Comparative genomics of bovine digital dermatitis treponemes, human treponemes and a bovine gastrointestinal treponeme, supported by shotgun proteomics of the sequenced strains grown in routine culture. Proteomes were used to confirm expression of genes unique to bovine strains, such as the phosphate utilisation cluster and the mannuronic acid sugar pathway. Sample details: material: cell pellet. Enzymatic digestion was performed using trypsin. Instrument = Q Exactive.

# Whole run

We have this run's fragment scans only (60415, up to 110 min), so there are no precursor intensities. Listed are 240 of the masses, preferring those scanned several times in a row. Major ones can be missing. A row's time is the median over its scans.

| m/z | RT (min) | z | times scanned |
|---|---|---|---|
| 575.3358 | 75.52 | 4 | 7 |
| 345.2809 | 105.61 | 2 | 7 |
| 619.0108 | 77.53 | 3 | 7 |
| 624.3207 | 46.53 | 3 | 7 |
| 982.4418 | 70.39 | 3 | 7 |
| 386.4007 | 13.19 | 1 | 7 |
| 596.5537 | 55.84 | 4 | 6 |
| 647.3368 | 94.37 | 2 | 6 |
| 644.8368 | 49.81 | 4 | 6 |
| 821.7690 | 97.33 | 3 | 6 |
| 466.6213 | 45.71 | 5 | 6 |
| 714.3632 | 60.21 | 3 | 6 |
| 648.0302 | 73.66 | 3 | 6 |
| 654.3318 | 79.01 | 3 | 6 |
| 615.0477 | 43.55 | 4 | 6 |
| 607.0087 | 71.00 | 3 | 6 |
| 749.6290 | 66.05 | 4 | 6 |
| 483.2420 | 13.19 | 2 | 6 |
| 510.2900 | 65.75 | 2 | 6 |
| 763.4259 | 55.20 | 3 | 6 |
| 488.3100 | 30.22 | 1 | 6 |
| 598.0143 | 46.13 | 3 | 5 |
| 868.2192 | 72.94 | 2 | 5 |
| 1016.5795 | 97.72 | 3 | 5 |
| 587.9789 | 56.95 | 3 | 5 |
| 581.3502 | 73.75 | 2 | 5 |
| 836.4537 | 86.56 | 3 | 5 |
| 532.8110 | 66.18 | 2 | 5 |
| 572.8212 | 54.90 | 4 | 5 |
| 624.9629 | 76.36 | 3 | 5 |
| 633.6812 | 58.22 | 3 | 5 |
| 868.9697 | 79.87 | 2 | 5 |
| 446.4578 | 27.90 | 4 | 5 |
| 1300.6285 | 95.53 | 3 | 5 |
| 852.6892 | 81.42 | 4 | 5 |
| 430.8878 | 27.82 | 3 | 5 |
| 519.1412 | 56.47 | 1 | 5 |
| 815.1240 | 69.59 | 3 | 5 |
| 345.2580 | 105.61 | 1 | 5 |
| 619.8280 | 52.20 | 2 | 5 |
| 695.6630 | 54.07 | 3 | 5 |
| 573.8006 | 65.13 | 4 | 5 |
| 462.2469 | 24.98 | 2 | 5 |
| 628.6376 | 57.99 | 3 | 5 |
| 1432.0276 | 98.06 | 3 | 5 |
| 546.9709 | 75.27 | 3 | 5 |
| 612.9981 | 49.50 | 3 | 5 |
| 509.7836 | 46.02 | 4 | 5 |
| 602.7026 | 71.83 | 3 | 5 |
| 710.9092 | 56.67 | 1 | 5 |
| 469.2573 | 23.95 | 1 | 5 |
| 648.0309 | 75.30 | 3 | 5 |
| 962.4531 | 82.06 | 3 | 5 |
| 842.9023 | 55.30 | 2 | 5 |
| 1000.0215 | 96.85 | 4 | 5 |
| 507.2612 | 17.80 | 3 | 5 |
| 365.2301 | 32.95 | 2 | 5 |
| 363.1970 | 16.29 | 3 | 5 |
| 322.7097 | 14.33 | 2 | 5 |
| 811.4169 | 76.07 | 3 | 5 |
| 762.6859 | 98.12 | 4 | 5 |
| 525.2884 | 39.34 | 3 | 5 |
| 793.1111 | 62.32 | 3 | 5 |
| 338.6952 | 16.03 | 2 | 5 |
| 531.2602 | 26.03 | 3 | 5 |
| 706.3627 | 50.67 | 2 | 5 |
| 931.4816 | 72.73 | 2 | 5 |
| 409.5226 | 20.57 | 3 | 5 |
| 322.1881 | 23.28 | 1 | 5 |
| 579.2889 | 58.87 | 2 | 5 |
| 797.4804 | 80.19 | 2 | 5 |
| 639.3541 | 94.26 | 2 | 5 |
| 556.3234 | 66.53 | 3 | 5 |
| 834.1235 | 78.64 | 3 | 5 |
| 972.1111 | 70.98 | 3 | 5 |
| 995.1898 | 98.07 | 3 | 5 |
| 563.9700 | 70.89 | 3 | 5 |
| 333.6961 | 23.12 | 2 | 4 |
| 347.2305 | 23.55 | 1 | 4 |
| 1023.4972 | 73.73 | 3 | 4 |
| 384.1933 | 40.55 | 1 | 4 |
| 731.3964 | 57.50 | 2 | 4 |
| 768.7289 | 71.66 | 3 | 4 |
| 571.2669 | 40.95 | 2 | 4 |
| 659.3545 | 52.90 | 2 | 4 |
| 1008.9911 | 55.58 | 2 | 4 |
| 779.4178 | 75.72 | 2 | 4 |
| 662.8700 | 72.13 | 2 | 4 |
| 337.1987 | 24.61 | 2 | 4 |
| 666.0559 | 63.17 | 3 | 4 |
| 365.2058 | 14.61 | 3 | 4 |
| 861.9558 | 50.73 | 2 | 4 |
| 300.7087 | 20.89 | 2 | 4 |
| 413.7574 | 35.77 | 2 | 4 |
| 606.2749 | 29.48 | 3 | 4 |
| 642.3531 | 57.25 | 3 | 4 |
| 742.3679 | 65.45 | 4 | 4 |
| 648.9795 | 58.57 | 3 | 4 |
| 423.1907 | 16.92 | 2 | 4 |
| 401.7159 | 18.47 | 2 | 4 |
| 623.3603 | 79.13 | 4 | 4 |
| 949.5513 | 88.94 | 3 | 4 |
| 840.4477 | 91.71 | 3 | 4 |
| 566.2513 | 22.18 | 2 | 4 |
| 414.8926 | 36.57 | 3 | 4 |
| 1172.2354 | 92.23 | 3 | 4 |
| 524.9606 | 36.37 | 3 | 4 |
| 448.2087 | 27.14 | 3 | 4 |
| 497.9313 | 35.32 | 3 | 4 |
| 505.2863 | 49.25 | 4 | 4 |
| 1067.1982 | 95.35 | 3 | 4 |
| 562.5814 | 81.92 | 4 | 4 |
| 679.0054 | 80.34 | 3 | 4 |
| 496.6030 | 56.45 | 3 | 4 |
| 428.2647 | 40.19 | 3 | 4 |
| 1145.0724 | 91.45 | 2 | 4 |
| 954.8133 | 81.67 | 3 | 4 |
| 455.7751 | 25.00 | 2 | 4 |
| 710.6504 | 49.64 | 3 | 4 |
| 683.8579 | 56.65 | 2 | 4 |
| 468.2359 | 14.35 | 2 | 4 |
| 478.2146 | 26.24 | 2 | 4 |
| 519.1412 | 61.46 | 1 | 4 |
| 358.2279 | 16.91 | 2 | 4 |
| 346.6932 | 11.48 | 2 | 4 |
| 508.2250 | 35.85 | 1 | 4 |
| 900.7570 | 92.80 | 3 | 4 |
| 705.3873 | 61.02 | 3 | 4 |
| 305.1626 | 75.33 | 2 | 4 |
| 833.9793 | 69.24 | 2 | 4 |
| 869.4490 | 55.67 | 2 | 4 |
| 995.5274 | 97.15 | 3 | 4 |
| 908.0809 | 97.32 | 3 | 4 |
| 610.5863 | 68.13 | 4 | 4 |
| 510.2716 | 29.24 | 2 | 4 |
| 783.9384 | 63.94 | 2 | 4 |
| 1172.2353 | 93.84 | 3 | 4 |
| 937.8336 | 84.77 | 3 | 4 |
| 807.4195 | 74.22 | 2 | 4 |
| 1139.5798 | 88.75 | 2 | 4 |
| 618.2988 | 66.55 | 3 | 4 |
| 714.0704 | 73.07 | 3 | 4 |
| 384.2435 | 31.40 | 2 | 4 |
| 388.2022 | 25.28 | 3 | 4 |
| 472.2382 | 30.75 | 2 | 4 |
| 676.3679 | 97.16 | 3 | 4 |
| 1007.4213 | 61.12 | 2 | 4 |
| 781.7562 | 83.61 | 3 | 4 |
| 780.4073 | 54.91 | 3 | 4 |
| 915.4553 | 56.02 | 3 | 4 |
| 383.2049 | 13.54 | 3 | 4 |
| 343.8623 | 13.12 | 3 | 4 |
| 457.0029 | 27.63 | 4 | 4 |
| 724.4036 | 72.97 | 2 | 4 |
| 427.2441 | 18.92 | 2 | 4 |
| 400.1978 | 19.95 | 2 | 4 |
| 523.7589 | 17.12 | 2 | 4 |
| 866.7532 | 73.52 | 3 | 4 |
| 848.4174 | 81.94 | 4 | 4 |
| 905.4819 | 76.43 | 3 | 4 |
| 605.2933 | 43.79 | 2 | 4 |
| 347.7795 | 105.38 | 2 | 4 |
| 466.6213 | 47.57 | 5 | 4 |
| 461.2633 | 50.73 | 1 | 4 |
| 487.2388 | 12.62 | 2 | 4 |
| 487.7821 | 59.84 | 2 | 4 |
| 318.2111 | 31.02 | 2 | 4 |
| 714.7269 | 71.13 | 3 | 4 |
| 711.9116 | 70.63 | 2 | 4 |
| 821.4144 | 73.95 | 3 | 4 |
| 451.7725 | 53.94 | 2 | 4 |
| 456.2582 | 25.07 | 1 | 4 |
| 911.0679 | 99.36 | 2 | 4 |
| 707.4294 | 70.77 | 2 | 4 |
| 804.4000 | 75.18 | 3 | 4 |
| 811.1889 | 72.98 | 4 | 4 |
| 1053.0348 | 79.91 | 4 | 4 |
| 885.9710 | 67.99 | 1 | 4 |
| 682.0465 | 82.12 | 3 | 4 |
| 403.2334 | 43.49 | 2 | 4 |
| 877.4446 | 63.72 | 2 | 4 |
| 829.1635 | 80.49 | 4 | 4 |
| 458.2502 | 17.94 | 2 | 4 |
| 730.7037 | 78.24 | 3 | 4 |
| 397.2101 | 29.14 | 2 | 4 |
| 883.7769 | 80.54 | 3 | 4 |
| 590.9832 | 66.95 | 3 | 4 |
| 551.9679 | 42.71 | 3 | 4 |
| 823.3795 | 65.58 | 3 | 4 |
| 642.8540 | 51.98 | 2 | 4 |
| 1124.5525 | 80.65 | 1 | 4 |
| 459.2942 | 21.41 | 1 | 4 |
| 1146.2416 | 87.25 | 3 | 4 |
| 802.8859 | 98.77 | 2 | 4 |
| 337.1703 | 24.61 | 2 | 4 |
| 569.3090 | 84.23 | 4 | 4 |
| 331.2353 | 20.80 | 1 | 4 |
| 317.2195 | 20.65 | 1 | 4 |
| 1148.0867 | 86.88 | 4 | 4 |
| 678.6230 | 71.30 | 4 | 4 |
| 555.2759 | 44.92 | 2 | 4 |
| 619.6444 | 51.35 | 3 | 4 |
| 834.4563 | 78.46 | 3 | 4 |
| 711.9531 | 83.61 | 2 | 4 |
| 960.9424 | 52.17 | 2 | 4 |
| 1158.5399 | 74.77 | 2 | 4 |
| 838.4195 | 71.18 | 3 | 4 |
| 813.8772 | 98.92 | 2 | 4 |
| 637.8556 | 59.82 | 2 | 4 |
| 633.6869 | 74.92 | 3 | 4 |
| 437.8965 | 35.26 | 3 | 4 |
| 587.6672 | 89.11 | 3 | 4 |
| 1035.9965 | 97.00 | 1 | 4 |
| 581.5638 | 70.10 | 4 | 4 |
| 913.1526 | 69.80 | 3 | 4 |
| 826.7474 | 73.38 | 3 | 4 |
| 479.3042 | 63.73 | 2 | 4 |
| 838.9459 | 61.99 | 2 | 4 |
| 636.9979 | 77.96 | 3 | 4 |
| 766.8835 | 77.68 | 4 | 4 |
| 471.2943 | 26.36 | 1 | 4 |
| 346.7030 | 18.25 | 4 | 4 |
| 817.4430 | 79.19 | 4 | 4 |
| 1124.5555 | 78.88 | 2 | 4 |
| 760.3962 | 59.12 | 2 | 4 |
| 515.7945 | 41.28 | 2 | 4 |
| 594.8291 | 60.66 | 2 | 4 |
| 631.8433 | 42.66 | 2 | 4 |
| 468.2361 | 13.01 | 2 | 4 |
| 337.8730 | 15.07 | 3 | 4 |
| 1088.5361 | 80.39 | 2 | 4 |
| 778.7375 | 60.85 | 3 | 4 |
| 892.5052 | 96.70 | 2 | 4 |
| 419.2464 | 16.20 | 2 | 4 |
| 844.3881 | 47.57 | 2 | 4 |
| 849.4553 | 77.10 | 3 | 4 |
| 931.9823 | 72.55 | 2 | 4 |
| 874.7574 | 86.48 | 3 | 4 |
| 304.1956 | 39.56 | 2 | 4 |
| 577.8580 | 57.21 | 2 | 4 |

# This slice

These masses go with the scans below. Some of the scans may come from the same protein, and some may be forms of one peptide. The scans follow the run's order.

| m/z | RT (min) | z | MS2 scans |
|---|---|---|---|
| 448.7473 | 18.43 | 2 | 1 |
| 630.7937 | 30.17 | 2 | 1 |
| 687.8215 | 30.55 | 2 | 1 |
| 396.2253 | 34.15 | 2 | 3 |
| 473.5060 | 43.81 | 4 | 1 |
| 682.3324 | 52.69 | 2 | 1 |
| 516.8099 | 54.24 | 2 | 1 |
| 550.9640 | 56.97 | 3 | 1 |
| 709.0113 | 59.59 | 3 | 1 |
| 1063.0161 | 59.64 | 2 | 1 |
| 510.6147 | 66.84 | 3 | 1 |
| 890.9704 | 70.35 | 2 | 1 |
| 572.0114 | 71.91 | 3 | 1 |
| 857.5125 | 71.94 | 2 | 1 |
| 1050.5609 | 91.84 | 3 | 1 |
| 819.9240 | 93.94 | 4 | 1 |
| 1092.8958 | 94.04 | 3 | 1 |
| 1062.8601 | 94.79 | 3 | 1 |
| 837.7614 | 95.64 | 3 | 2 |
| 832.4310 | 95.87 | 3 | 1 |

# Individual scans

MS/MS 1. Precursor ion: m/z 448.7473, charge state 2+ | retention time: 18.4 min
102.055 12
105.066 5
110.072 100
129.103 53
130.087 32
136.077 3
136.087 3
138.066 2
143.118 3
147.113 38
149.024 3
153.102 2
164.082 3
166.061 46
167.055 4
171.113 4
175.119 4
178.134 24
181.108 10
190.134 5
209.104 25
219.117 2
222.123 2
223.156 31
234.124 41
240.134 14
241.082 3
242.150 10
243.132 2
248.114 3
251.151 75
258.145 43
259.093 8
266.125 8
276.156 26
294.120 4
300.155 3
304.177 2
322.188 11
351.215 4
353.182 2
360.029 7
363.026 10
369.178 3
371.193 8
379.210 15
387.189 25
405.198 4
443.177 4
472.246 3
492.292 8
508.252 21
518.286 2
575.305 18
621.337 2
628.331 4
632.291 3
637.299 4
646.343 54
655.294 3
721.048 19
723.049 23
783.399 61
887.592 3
Possible sequences: {"LHAGIEEK": "99%"}
Protein: Aminotransferase class I/II-fold pyridoxal phosphate-dependent enzyme (FUT82_05765, A0AAE6IUN4, Treponema phagedenis)
What each peak is:
imm(H) 110.072
b2 251.151
y7 783.399
y6 646.343
y1-H2O 129.103
y2-H2O 258.145
y1 147.113
y1-NH3 130.087
a2 223.156
y2 276.156
HA internal 209.104
y3-H2O 387.189
y5 575.305
b4 379.210
imm(E) 102.055
b3 322.188
HA-CO internal 181.108
AGI internal 242.150
AGIE internal 371.193
HAG internal 266.125
b5 492.292
EE internal 259.093
y6-H2O 628.331
a4 351.215
y3 405.198
GI internal 171.113
EE-H2O internal 241.082
GI-CO internal 143.118
GIE internal 300.155
IE internal 243.132
y4 518.286
b3-H2O 304.177
b6 621.337

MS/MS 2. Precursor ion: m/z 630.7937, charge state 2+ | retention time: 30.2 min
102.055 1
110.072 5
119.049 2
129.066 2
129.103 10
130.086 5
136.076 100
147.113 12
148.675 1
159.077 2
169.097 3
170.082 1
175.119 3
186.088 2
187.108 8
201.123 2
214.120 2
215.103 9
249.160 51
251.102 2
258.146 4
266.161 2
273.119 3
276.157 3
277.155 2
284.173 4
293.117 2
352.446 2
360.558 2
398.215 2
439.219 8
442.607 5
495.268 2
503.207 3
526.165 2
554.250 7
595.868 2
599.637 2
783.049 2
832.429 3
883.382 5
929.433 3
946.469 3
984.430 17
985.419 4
Possible sequences: {"YITGNASDYEK": "99%"}
Protein: Uronate isomerase (uxaC, A0A0B7H3E9, Treponema phagedenis)
What each peak is:
imm(Y) 136.076
a2 249.160
y9 984.430
y1 147.113
y1-H2O 129.103
y3 439.219
y4 554.250
y1-NH3 130.086
y8 883.382
b9 985.419
y2-H2O 258.146
y2 276.157
TGN internal 273.119
NA internal 186.088
TG internal 159.077
b2 277.155
imm(E) 102.055

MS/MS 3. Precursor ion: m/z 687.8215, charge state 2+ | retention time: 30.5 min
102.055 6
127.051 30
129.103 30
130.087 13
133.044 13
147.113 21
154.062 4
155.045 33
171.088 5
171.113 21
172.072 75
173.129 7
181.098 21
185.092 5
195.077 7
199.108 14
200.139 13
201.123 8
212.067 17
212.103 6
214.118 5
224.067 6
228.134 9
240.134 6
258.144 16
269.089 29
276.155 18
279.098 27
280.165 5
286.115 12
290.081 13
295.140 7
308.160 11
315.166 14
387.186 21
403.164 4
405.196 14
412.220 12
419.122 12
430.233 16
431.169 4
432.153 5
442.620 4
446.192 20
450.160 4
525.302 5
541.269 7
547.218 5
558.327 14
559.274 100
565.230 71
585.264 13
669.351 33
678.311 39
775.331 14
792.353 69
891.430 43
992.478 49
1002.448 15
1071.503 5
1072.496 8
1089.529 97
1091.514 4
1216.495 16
Possible sequences: {"GNNPTVNLC(cam)EEK": "99%"}
Protein: Aminotransferase class I/II-fold pyridoxal phosphate-dependent enzyme (FUT82_05765, A0AAE6IUN4, Treponema phagedenis)
What each peak is:
y9 1089.529
b2 172.072
y4 565.230
y6 792.353
y8 992.478
y7 891.430
y5 678.311
b2-NH3 155.045
y1-H2O 129.103
b3-NH3 269.089
y1 147.113
PT-CO internal 171.113
PT-H2O internal 181.098
y3-H2O 387.186
y2 276.155
y2-H2O 258.144
y6-NH3 775.331
y3 405.196
PT internal 199.108
TVN internal 315.166
y1-NH3 130.087
imm(C(cam)) 133.044
C(cam)E internal 290.081
NL-CO internal 200.139
C(cam)EE internal 419.122
NPTV internal 412.220
b3 286.115
NL internal 228.134
TV internal 201.123
y9-NH3 1072.496
TV-CO internal 173.129
NP internal 212.103
imm(E) 102.055
y9-H2O 1071.503
PTVNL internal 525.302
VN internal 214.118
y4-H2O 547.218
b2-H2O 154.062
LC(cam)E internal 403.164

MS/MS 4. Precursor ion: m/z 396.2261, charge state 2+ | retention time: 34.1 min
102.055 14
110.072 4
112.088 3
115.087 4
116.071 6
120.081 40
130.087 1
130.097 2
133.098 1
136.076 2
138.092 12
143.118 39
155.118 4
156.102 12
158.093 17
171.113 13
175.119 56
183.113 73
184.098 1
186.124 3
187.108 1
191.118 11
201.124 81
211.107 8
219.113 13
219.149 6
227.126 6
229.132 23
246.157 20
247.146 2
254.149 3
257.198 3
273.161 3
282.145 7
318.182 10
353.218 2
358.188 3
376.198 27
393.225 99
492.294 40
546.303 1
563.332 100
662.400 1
Possible sequences: {"EVAVFAR": "99%"}
Protein: Aminotransferase class I/II-fold pyridoxal phosphate-dependent enzyme (FUT82_05765, A0AAE6IUN4, Treponema phagedenis)
What each peak is:
y5 563.332
y3 393.225
a2 201.124
y1 175.119
y4 492.294
imm(F) 120.081
VA-CO internal 143.118
y3-NH3 376.198
y2-NH3 229.132
y2 246.157
y1-NH3 158.093
a1 102.055
VA internal 171.113
FA internal 219.113
FA-CO internal 191.118
AVF internal 318.182
b2-H2O 211.107
b3-H2O 282.145
VF-CO internal 219.149
imm(R-NH3) 112.088
VF internal 247.146
y6 662.400

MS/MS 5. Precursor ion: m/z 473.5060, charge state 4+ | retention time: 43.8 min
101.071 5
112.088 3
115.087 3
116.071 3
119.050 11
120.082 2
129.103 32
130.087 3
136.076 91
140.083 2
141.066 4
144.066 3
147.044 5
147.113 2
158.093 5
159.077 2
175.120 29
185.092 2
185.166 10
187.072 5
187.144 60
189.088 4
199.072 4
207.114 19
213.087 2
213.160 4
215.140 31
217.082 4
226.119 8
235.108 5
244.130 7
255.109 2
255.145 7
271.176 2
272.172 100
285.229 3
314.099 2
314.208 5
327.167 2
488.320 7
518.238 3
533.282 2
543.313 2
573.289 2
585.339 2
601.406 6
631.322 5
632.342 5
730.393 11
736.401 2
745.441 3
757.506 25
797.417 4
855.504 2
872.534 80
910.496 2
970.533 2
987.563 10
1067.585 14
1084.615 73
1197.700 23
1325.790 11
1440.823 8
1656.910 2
Possible sequences: {"YADTDKIPDDRISLIR": "99%"}
Protein: Aminotransferase class I/II-fold pyridoxal phosphate-dependent enzyme (FUT82_05765, A0AAE6IUN4, Treponema phagedenis)
What each peak is:
imm(Y) 136.076
y7 872.534
y9 1084.615
y1 175.120
y6 757.506
y10 1197.700
a2 207.114
y9-NH3 1067.585
y11 1325.790
y8 987.563
y12 1440.823
y4 488.320
DK internal 244.130
y5 601.406
b2 235.108
y1-NH3 158.093
ISL internal 314.208
AD internal 187.072
DT-H2O internal 199.072
DT internal 217.082
DT-CO internal 189.088
imm(R-NH3) 112.088
AD-CO internal 159.077
PD-CO internal 185.092
y8-NH3 970.533
y14 1656.910
y2-NH3 271.176
y7-NH3 855.504
PD internal 213.087

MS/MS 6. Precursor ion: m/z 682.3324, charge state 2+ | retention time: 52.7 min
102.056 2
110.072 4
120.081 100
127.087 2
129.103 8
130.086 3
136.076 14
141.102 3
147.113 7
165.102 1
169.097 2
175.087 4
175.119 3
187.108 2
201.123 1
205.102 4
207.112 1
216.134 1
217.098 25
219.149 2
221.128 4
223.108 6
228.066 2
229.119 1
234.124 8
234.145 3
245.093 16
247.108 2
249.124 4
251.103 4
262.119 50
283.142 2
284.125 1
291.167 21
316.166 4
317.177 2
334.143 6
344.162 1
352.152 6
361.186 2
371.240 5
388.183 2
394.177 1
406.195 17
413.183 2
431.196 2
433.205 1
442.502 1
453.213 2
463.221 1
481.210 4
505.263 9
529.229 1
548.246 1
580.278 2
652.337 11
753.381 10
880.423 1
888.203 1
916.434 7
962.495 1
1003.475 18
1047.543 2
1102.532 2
Possible sequences: {"FNVSYTFVDGSK": "99%"}
Protein: Aminotransferase class I/II-fold pyridoxal phosphate-dependent enzyme (FUT82_05765, A0AAE6IUN4, Treponema phagedenis)
What each peak is:
imm(F) 120.081
b2 262.119
y3 291.167
y9 1003.475
y4 406.195
b2-NH3 245.093
imm(Y) 136.076
y6 652.337
y7 753.381
y5 505.263
y1-H2O 129.103
a2 234.124
y8 916.434
y1 147.113
SYT internal 352.152
SYT-H2O internal 334.143
SY-CO internal 223.108
TF internal 249.124
TF-CO internal 221.128
SY internal 251.103
y2 234.145
y1-NH3 130.086
VS internal 187.108
b3 361.186
y4-H2O 388.183
VS-H2O internal 169.097
b4-NH3 431.196
TFVD internal 463.221
b3-NH3 344.162
y2-H2O 216.134

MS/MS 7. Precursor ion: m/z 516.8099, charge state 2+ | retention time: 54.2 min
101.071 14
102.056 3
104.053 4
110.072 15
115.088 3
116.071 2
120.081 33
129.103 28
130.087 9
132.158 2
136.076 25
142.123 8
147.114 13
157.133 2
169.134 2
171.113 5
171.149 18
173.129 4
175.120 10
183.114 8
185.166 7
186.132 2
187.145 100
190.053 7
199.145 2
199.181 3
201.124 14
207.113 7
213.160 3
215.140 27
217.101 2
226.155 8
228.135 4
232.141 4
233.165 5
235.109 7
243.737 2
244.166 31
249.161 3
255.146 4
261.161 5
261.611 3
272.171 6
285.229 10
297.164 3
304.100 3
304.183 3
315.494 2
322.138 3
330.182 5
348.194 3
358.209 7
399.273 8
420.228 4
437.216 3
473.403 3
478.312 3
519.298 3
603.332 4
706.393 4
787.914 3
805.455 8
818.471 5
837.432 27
Possible sequences: {"TILFSLNPK": "95%"}
Protein: Uronate isomerase (uxaC, A0A0B7H3E9, Treponema phagedenis)
What each peak is:
a2 187.145
imm(F) 120.081
y2 244.166
y1-H2O 129.103
b2 215.140
y1 147.114
y1-NH3 130.087
y2-H2O 226.155
y3 358.209
y7 818.471
LFS-H2O internal 330.182
LFS internal 348.194

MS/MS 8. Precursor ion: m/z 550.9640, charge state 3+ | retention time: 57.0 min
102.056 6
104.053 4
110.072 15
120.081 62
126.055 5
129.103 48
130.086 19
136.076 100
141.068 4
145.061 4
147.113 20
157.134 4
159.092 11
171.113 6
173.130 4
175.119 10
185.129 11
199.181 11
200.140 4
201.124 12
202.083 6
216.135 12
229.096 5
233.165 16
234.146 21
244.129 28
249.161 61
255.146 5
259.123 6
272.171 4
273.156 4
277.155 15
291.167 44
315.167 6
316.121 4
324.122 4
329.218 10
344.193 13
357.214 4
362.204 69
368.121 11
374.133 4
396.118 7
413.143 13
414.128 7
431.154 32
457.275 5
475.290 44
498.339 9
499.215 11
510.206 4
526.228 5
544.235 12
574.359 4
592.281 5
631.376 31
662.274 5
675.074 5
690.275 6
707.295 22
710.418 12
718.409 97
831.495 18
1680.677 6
Possible sequences: {"YIGGNSDIISGVIAGSK": "99%"}
Protein: Aminotransferase class I/II-fold pyridoxal phosphate-dependent enzyme (FUT82_05765, A0AAE6IUN4, Treponema phagedenis)
What each peak is:
imm(Y) 136.076
y8 718.409
y4 362.204
a2 249.161
y1-H2O 129.103
y3 291.167
y5 475.290
y7 631.376
SGV internal 244.129
b7 707.295
y2 234.146
y1 147.113
y1-NH3 130.086
y9 831.495
b2 277.155
y4-H2O 344.193
IS internal 201.124
y2-H2O 216.135
IA internal 185.129
IG internal 171.113
NS internal 202.083
b7-NH3 690.275
GGN internal 229.096
y5-H2O 457.275
b6 592.281
GNSD internal 374.133
ISGV internal 357.214
y6 574.359
IA-CO internal 157.134
SG internal 145.061
y3-H2O 273.156
IS-CO internal 173.130

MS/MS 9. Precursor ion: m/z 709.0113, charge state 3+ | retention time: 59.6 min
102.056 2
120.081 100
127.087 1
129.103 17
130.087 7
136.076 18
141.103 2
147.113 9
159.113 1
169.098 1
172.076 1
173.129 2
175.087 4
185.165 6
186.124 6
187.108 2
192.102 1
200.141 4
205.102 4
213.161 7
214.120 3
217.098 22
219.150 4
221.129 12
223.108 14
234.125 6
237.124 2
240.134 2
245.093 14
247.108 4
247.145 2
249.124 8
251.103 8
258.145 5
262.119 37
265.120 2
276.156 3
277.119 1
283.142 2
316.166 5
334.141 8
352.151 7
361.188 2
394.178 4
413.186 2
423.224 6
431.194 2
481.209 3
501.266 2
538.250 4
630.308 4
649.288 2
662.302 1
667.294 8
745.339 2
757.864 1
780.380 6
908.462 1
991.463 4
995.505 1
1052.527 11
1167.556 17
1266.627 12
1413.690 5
Relative to scan 6, this peptide measures about 761.36 Da heavier. The peaks in common include scan 6's b2, b3 and y1. Shifted by that mass: scan 6's y2 to 995.505 (y8 here), y3 to 1052.527 (y9 here), y4 to 1167.556 (y10 here), y5 to 1266.627 (y11 here), y6 to 1413.690 (y12 here).
Possible sequences: {"FNVSYTFVDGSKIEDFEK": "99%"}
Protein: Aminotransferase class I/II-fold pyridoxal phosphate-dependent enzyme (FUT82_05765, A0AAE6IUN4, Treponema phagedenis)
What each peak is:
imm(F) 120.081
b2 262.119
imm(Y) 136.076
y10 1167.556
y1-H2O 129.103
b2-NH3 245.093
SY-CO internal 223.108
TF-CO internal 221.129
y11 1266.627
y9 1052.527
y1 147.113
SYT-H2O internal 334.141
y5 667.294
TF internal 249.124
SY internal 251.103
y1-NH3 130.087
SYT internal 352.151
a2 234.125
y6 780.380
NV-CO internal 186.124
y3 423.224
y12 1413.690
y2-H2O 258.145
FV-CO internal 219.150
y4 538.250
YT-H2O internal 247.108
NV internal 214.120
y2 276.156
YT-CO internal 237.124
YT internal 265.120
VS internal 187.108
y5-H2O 649.288
b3 361.188
b4-NH3 431.194
imm(E) 102.056
FV internal 247.145
y8 995.505
VS-CO internal 159.113
FE internal 277.119
VS-H2O internal 169.098

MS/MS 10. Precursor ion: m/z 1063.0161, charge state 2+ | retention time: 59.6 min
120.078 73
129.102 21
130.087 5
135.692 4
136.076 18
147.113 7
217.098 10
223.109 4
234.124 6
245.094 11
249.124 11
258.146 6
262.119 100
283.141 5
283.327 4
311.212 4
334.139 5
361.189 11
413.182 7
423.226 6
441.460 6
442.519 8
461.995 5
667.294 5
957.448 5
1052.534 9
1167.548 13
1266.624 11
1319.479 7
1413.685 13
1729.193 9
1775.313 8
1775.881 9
Same neutral mass as scan 9, in a different charge state and at about the same time. Recurring here: that scan's b3, y1, y3, y5, y9, y10, y11 and y12.
Possible sequences: {"FNVSYTFVDGSKIEDFEK": "99%"}
Protein: Aminotransferase class I/II-fold pyridoxal phosphate-dependent enzyme (FUT82_05765, A0AAE6IUN4, Treponema phagedenis)
What each peak is:
b2 262.119
y1-H2O 129.102
imm(Y) 136.076
y10 1167.548
y12 1413.685
b2-NH3 245.094
b3 361.189
TF internal 249.124
y11 1266.624
y9 1052.534
y1 147.113
y3 423.226
y2-H2O 258.146
a2 234.124
y5 667.294
y1-NH3 130.087

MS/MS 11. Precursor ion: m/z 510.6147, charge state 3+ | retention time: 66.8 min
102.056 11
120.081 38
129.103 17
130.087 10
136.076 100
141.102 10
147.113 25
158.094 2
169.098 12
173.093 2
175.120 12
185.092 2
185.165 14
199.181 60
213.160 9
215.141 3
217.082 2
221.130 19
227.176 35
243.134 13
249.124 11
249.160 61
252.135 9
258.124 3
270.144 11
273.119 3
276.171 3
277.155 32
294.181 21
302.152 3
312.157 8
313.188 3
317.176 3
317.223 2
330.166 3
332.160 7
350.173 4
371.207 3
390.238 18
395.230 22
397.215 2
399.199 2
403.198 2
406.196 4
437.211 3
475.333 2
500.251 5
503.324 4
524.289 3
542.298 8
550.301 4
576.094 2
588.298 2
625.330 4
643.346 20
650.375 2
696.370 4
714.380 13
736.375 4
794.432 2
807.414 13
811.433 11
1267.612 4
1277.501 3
Possible sequences: {"LIYLESPATFTFK": "99%"}
Protein: Aminotransferase class I/II-fold pyridoxal phosphate-dependent enzyme (FUT82_05765, A0AAE6IUN4, Treponema phagedenis)
What each peak is:
imm(Y) 136.076
a2 199.181
imm(F) 120.081
b2 227.176
y2-NH3 277.155
y1 147.113
y3 395.230
y2 294.181
y5 643.346
TF-CO internal 221.130
b3 390.238
y1-H2O 129.103
y6 714.380
LE internal 243.134
PA internal 169.098
imm(E) 102.056
y7 811.433
TF internal 249.124
PAT internal 270.144
y1-NH3 130.087
PA-CO internal 141.102
PAT-H2O internal 252.135
y4 542.298
LES-H2O internal 312.157
TFT-H2O internal 332.160
y6-H2O 696.370
b4 503.324
YLE internal 406.196
TFT internal 350.173
y5-H2O 625.330
y4-H2O 524.289
LE-CO internal 215.141
y2-H2O 276.171
LES internal 330.166
AT internal 173.093
SP internal 185.092
ES internal 217.082
y7-H2O(2+) 397.215

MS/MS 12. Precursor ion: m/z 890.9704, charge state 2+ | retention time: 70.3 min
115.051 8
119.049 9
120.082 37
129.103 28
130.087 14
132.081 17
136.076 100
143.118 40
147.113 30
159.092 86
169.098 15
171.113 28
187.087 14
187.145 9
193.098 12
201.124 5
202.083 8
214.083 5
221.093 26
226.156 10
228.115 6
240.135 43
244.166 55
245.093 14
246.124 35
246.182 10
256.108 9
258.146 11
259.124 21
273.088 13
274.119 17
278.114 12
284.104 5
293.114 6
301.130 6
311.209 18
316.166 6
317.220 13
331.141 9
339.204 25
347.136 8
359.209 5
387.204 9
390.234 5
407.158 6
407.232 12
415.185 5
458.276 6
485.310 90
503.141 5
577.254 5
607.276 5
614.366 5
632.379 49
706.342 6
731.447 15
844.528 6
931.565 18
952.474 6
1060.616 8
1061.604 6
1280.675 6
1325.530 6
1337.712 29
Possible sequences: {"AVSWGGYESLVFPAAVK": "99%"}
Protein: Aminotransferase class I/II-fold pyridoxal phosphate-dependent enzyme (FUT82_05765, A0AAE6IUN4, Treponema phagedenis)
What each peak is:
imm(Y) 136.076
y5 485.310
imm(W) 159.092
y6 632.379
b3-H2O 240.135
a2 143.118
imm(F) 120.082
SW-CO internal 246.124
y1 147.113
y13 1337.712
b2 171.113
y1-H2O 129.103
GY internal 221.093
PAAV internal 339.204
y9 931.565
SW internal 274.119
y7 731.447
PA internal 169.098
y1-NH3 130.087
y3 317.220
GGY internal 278.114
GY-CO internal 193.098
b3 258.146
y2 246.182
FPAA internal 387.204
SWG internal 331.141
SW-H2O internal 256.108
y10 1060.616
GG internal 115.051
YE internal 293.114
WGG internal 301.130
y8 844.528
FPA internal 316.166
GGYE internal 407.158
SL internal 201.124

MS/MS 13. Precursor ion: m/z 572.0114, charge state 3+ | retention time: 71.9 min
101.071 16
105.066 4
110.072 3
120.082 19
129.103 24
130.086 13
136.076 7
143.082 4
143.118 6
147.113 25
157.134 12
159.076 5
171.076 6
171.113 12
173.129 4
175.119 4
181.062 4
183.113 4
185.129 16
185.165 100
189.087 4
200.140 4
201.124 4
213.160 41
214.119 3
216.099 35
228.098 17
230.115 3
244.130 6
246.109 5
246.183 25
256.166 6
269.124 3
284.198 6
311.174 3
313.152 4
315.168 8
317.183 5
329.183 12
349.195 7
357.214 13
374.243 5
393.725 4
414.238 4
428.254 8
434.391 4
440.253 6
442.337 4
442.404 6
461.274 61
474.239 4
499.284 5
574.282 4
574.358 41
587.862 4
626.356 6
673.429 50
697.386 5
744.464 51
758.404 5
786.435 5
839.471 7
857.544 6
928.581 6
Possible sequences: {"LVTSGVSAAALAVLSQVK": "99%"}
Protein: Aminotransferase class I/II-fold pyridoxal phosphate-dependent enzyme (FUT82_05765, A0AAE6IUN4, Treponema phagedenis)
What each peak is:
a2 185.165
y4 461.274
y7 744.464
y6 673.429
b2 213.160
y5 574.358
SQ internal 216.099
y1 147.113
y2 246.183
y1-H2O 129.103
TSG-H2O internal 228.098
AL internal 185.129
imm(Q) 101.071
y1-NH3 130.086
y3-NH3 357.214
AL-CO internal 157.134
LSQ internal 329.183
AV internal 171.113
VLSQ internal 428.254
SQV internal 315.168
b10-H2O 839.471
AAL internal 256.166
TS-H2O internal 171.076
LAV internal 284.198
AV-CO internal 143.118
b5-H2O 440.253
b7-H2O 626.356
SGV internal 244.130
y8 857.544
y9 928.581
b8-H2O 697.386
b9 786.435
TSG internal 246.109
SA internal 159.076
y3 374.243
VT internal 201.124
TS internal 189.087
VT-H2O internal 183.113
VT-CO internal 173.129
AA internal 143.082
SAA internal 230.115
LSQ-H2O internal 311.174
AAA internal 214.119

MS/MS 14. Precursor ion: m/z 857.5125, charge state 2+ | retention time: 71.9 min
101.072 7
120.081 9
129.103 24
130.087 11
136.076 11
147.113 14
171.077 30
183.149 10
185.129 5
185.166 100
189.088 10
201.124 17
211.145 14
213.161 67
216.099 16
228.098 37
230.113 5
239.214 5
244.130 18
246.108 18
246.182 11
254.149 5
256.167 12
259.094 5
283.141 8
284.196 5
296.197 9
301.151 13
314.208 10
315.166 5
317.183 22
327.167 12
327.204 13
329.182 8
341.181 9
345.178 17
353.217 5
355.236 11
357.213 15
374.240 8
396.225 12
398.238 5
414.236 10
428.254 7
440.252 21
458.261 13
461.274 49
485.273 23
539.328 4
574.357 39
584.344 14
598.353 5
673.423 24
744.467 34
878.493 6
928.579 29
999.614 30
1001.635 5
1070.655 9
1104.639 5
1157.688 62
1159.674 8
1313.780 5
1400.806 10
Same neutral mass as scan 13, in a different charge state and at about the same time. The peaks in common include that scan's y1, y2, y3, y4, y5, y6, y7 and y9.
Possible sequences: {"LVTSGVSAAALAVLSQVK": "99%"}
Protein: Aminotransferase class I/II-fold pyridoxal phosphate-dependent enzyme (FUT82_05765, A0AAE6IUN4, Treponema phagedenis)
What each peak is:
a2 185.166
b2 213.161
y12 1157.688
y4 461.274
y5 574.357
TSG-H2O internal 228.098
y7 744.467
TS-H2O internal 171.077
y10 999.614
y9 928.579
y1-H2O 129.103
y6 673.423
b5-H2O 440.252
TSG internal 246.108
SGV internal 244.130
VT internal 201.124
VTSG internal 345.178
SQ internal 216.099
y3-NH3 357.213
y1 147.113
b5 458.261
SAAA internal 301.151
AAAL internal 327.204
AAL internal 256.167
y1-NH3 130.087
ALAV internal 355.236
y2 246.182
b3 314.208
TS internal 189.088
y15 1400.806
y11 1070.655
b3-H2O 296.197
LSQ internal 329.182
y3 374.240
imm(Q) 101.072
LAV internal 284.196
y14 1313.780
SQV internal 315.166
SAA internal 230.113
AL internal 185.129

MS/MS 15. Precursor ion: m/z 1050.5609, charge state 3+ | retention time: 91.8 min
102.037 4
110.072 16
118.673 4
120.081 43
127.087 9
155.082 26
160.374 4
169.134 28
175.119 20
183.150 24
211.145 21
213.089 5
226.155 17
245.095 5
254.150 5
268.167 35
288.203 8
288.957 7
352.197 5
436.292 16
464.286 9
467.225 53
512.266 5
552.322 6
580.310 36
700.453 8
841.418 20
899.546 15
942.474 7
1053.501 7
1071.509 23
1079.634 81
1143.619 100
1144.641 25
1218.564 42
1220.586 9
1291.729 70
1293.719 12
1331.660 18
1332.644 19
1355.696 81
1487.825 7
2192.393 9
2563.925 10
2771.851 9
Possible sequences: {"DITHIFNTEFLPLGPVPDPM(ox)QAWLILR": "99%"}
Protein: Aminotransferase class I/II-fold pyridoxal phosphate-dependent enzyme (FUT82_05765, A0AAE6IUN4, Treponema phagedenis)
What each peak is:
y9 1143.619
y11 1355.696
y9-CH4SO 1079.634
b4 467.225
imm(F) 120.081
b10 1218.564
b5 580.310
PLG internal 268.167
GP internal 155.082
LP-CO internal 183.150
b9 1071.509
LP internal 211.145
b7 841.418
y1 175.119
b11 1331.660
imm(H) 110.072
y7 899.546
PLGPV internal 464.286
GP-CO internal 127.087
y2 288.203
y5 700.453
b9-H2O 1053.501
b8 942.474
GPV internal 254.150
PD internal 213.089
PM(ox) internal 245.095
ITH internal 352.197

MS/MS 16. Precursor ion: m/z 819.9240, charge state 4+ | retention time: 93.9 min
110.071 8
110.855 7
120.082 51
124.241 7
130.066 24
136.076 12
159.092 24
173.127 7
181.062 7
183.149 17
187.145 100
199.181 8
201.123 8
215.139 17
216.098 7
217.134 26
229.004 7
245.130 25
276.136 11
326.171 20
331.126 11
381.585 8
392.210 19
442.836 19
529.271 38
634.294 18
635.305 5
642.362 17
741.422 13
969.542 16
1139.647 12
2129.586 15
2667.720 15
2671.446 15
Possible sequences: {"TIIDNTWATPFFQNPIDYGIDIVIHSASK": "90%"}
Protein: Aminotransferase class I/II-fold pyridoxal phosphate-dependent enzyme (FUT82_05765, A0AAE6IUN4, Treponema phagedenis)
What each peak is:
a2 187.145
imm(F) 120.082
y5 529.271
PF-CO internal 217.134
PF internal 245.130
imm(W) 159.092
PID internal 326.171
y4 392.210
b2 215.139
y6 642.362
y9 969.542
y7 741.422
y11 1139.647
imm(Y) 136.076
DNT internal 331.126
FQ internal 276.136
imm(H) 110.071
NT internal 216.098

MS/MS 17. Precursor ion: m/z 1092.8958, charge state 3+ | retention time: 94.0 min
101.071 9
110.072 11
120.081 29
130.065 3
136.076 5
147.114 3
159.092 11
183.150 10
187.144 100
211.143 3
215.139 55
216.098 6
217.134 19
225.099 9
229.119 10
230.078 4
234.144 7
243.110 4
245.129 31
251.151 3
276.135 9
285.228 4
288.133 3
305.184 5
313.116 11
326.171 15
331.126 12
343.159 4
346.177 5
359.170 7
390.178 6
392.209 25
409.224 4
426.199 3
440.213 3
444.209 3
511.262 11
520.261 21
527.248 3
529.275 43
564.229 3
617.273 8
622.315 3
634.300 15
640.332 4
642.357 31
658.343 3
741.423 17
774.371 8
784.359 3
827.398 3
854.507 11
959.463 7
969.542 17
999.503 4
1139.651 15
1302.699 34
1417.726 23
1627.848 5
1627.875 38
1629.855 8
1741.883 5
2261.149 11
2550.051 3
Same neutral mass as scan 16, in a different charge state and at about the same time. Shared peaks include that scan's b2, y4, y5, y6, y7, y9 and y11.
Possible sequences: {"TIIDNTWATPFFQNPIDYGIDIVIHSASK": "99%"}
Protein: Aminotransferase class I/II-fold pyridoxal phosphate-dependent enzyme (FUT82_05765, A0AAE6IUN4, Treponema phagedenis)
What each peak is:
a2 187.144
b2 215.139
y5 529.275
y15 1627.875
y12 1302.699
y6 642.357
PF internal 245.129
imm(F) 120.081
y4 392.209
y13 1417.726
PF-CO internal 217.134
y9 969.542
y7 741.423
PID internal 326.171
PFFQN internal 634.300
y11 1139.651
DNT internal 331.126
imm(H) 110.072
imm(W) 159.092
y8 854.507
DNT-H2O internal 313.116
y20 2261.149
y5-H2O 511.262
PI-CO internal 183.150
ID internal 229.119
imm(Q) 101.071
HS internal 225.099
FQ internal 276.135
y2 234.144
TWA internal 359.170
FQN internal 390.178
NT internal 216.098
y16 1741.883
TPF internal 346.177
y3 305.184
imm(Y) 136.076
QN internal 243.110
IDN internal 343.159
b6-H2O 640.332
DN internal 230.078
PI internal 211.143
b7-NH3 827.398
NPID internal 440.213
IDNT internal 444.209
y1 147.114
b6 658.343
IH internal 251.151
TW internal 288.133

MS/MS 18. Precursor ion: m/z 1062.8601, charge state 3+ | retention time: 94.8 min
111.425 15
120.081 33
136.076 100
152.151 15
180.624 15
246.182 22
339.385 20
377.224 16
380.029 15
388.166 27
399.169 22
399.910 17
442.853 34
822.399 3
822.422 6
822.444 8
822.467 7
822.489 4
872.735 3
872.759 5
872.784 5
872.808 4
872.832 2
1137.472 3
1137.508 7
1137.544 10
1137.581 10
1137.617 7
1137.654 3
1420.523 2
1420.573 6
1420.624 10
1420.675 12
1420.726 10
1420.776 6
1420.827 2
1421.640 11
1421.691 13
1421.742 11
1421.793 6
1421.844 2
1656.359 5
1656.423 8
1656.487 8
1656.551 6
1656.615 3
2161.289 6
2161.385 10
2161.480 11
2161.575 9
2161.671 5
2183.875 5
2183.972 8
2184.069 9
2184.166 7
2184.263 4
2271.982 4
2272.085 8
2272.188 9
Possible sequences: {"ILC(cam)NLIGEYVELGEYPWDEAFLGQMVK": "60%", "none of these": "40%"}
Protein: Uronate isomerase (uxaC, A0A0B7H3E9, Treponema phagedenis), if the peptide is right
What each peak is:
imm(Y) 136.076
imm(F) 120.081
y2 246.182
y12 1420.675
y10 1137.544
y7 822.444

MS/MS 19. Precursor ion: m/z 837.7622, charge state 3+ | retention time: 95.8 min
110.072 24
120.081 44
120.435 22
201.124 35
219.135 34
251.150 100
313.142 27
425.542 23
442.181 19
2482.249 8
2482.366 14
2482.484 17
Possible sequences: {"LHAGIEEKEM(ox)LLEDLEQALNSL": "60%", "none of these": "40%"}
Protein: Aminotransferase class I/II-fold pyridoxal phosphate-dependent enzyme (FUT82_05765, A0AAE6IUN4, Treponema phagedenis), if the peptide is right
What each peak is:
b2 251.150
y2-H2O 201.124
y2 219.135
imm(H) 110.072

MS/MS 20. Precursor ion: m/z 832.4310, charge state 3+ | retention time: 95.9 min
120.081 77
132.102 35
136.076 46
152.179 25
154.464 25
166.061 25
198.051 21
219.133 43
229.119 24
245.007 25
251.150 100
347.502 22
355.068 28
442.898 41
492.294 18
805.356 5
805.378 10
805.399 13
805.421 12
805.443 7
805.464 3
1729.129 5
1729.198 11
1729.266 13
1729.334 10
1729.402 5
Possible sequences: {"LHAGIEEKEMLLEDLEQALNSL": "60%", "none of these": "40%"}
Protein: Aminotransferase class I/II-fold pyridoxal phosphate-dependent enzyme (FUT82_05765, A0AAE6IUN4, Treponema phagedenis), if the peptide is right
What each peak is:
b2 251.150
y2 219.133
y1 132.102
b5 492.294

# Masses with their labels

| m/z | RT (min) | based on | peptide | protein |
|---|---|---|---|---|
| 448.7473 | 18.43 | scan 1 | LHAGIEEK | Aminotransferase class I/II-fold pyridoxal phosphate-dependent enzyme (A0AAE6IUN4) |
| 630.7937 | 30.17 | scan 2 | YITGNASDYEK | uxaC |
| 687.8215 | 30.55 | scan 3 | GNNPTVNLC(cam)EEK | Aminotransferase class I/II-fold pyridoxal phosphate-dependent enzyme (A0AAE6IUN4) |
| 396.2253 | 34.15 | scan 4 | EVAVFAR | Aminotransferase class I/II-fold pyridoxal phosphate-dependent enzyme (A0AAE6IUN4) |
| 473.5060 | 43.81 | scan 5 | YADTDKIPDDRISLIR | Aminotransferase class I/II-fold pyridoxal phosphate-dependent enzyme (A0AAE6IUN4) |
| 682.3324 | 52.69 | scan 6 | FNVSYTFVDGSK | Aminotransferase class I/II-fold pyridoxal phosphate-dependent enzyme (A0AAE6IUN4) |
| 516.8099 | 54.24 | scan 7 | TILFSLNPK | uxaC |
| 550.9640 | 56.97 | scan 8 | YIGGNSDIISGVIAGSK | Aminotransferase class I/II-fold pyridoxal phosphate-dependent enzyme (A0AAE6IUN4) |
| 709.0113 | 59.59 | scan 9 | FNVSYTFVDGSKIEDFEK | Aminotransferase class I/II-fold pyridoxal phosphate-dependent enzyme (A0AAE6IUN4) |
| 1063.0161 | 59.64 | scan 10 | FNVSYTFVDGSKIEDFEK | Aminotransferase class I/II-fold pyridoxal phosphate-dependent enzyme (A0AAE6IUN4) |
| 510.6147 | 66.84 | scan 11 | LIYLESPATFTFK | Aminotransferase class I/II-fold pyridoxal phosphate-dependent enzyme (A0AAE6IUN4) |
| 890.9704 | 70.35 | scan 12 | AVSWGGYESLVFPAAVK | Aminotransferase class I/II-fold pyridoxal phosphate-dependent enzyme (A0AAE6IUN4) |
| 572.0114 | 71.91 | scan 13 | LVTSGVSAAALAVLSQVK | Aminotransferase class I/II-fold pyridoxal phosphate-dependent enzyme (A0AAE6IUN4) |
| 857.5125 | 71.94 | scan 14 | LVTSGVSAAALAVLSQVK | Aminotransferase class I/II-fold pyridoxal phosphate-dependent enzyme (A0AAE6IUN4) |
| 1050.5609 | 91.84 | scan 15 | DITHIFNTEFLPLGPVPDPM(ox)QAWLILR | Aminotransferase class I/II-fold pyridoxal phosphate-dependent enzyme (A0AAE6IUN4) |
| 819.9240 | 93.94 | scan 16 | TIIDNTWATPFFQNPIDYGIDIVIHSASK | Aminotransferase class I/II-fold pyridoxal phosphate-dependent enzyme (A0AAE6IUN4) |
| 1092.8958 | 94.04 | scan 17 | TIIDNTWATPFFQNPIDYGIDIVIHSASK | Aminotransferase class I/II-fold pyridoxal phosphate-dependent enzyme (A0AAE6IUN4) |
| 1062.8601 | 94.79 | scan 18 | ILC(cam)NLIGEYVELGEYPWDEAFLGQMVK (uncertain) | uxaC, if the peptide is right |
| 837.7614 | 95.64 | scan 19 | LHAGIEEKEM(ox)LLEDLEQALNSL (uncertain) | Aminotransferase class I/II-fold pyridoxal phosphate-dependent enzyme (A0AAE6IUN4), if the peptide is right |
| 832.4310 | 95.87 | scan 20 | LHAGIEEKEMLLEDLEQALNSL (uncertain) | Aminotransferase class I/II-fold pyridoxal phosphate-dependent enzyme (A0AAE6IUN4), if the peptide is right |

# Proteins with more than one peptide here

- Scans 1, 3, 4, 5, 6, 8, 9, 10, 11, 12, 13, 14, 15, 16 and 17: 12 peptides of Aminotransferase class I/II-fold pyridoxal phosphate-dependent enzyme (FUT82_05765, A0AAE6IUN4, Treponema phagedenis). These scans cover residues 62-73, 85-102, 128-145, 153-165, 171-177, 183-228, 230-256 and 338-378 of its 392 residues. Scans 19 and 20 may belong here too.
- Scans 2 and 7: 2 peptides of Uronate isomerase (uxaC, A0A0B7H3E9, Treponema phagedenis). These scans cover residues 73-83 and 343-351 of its 466 residues. Scan 18 may belong here too.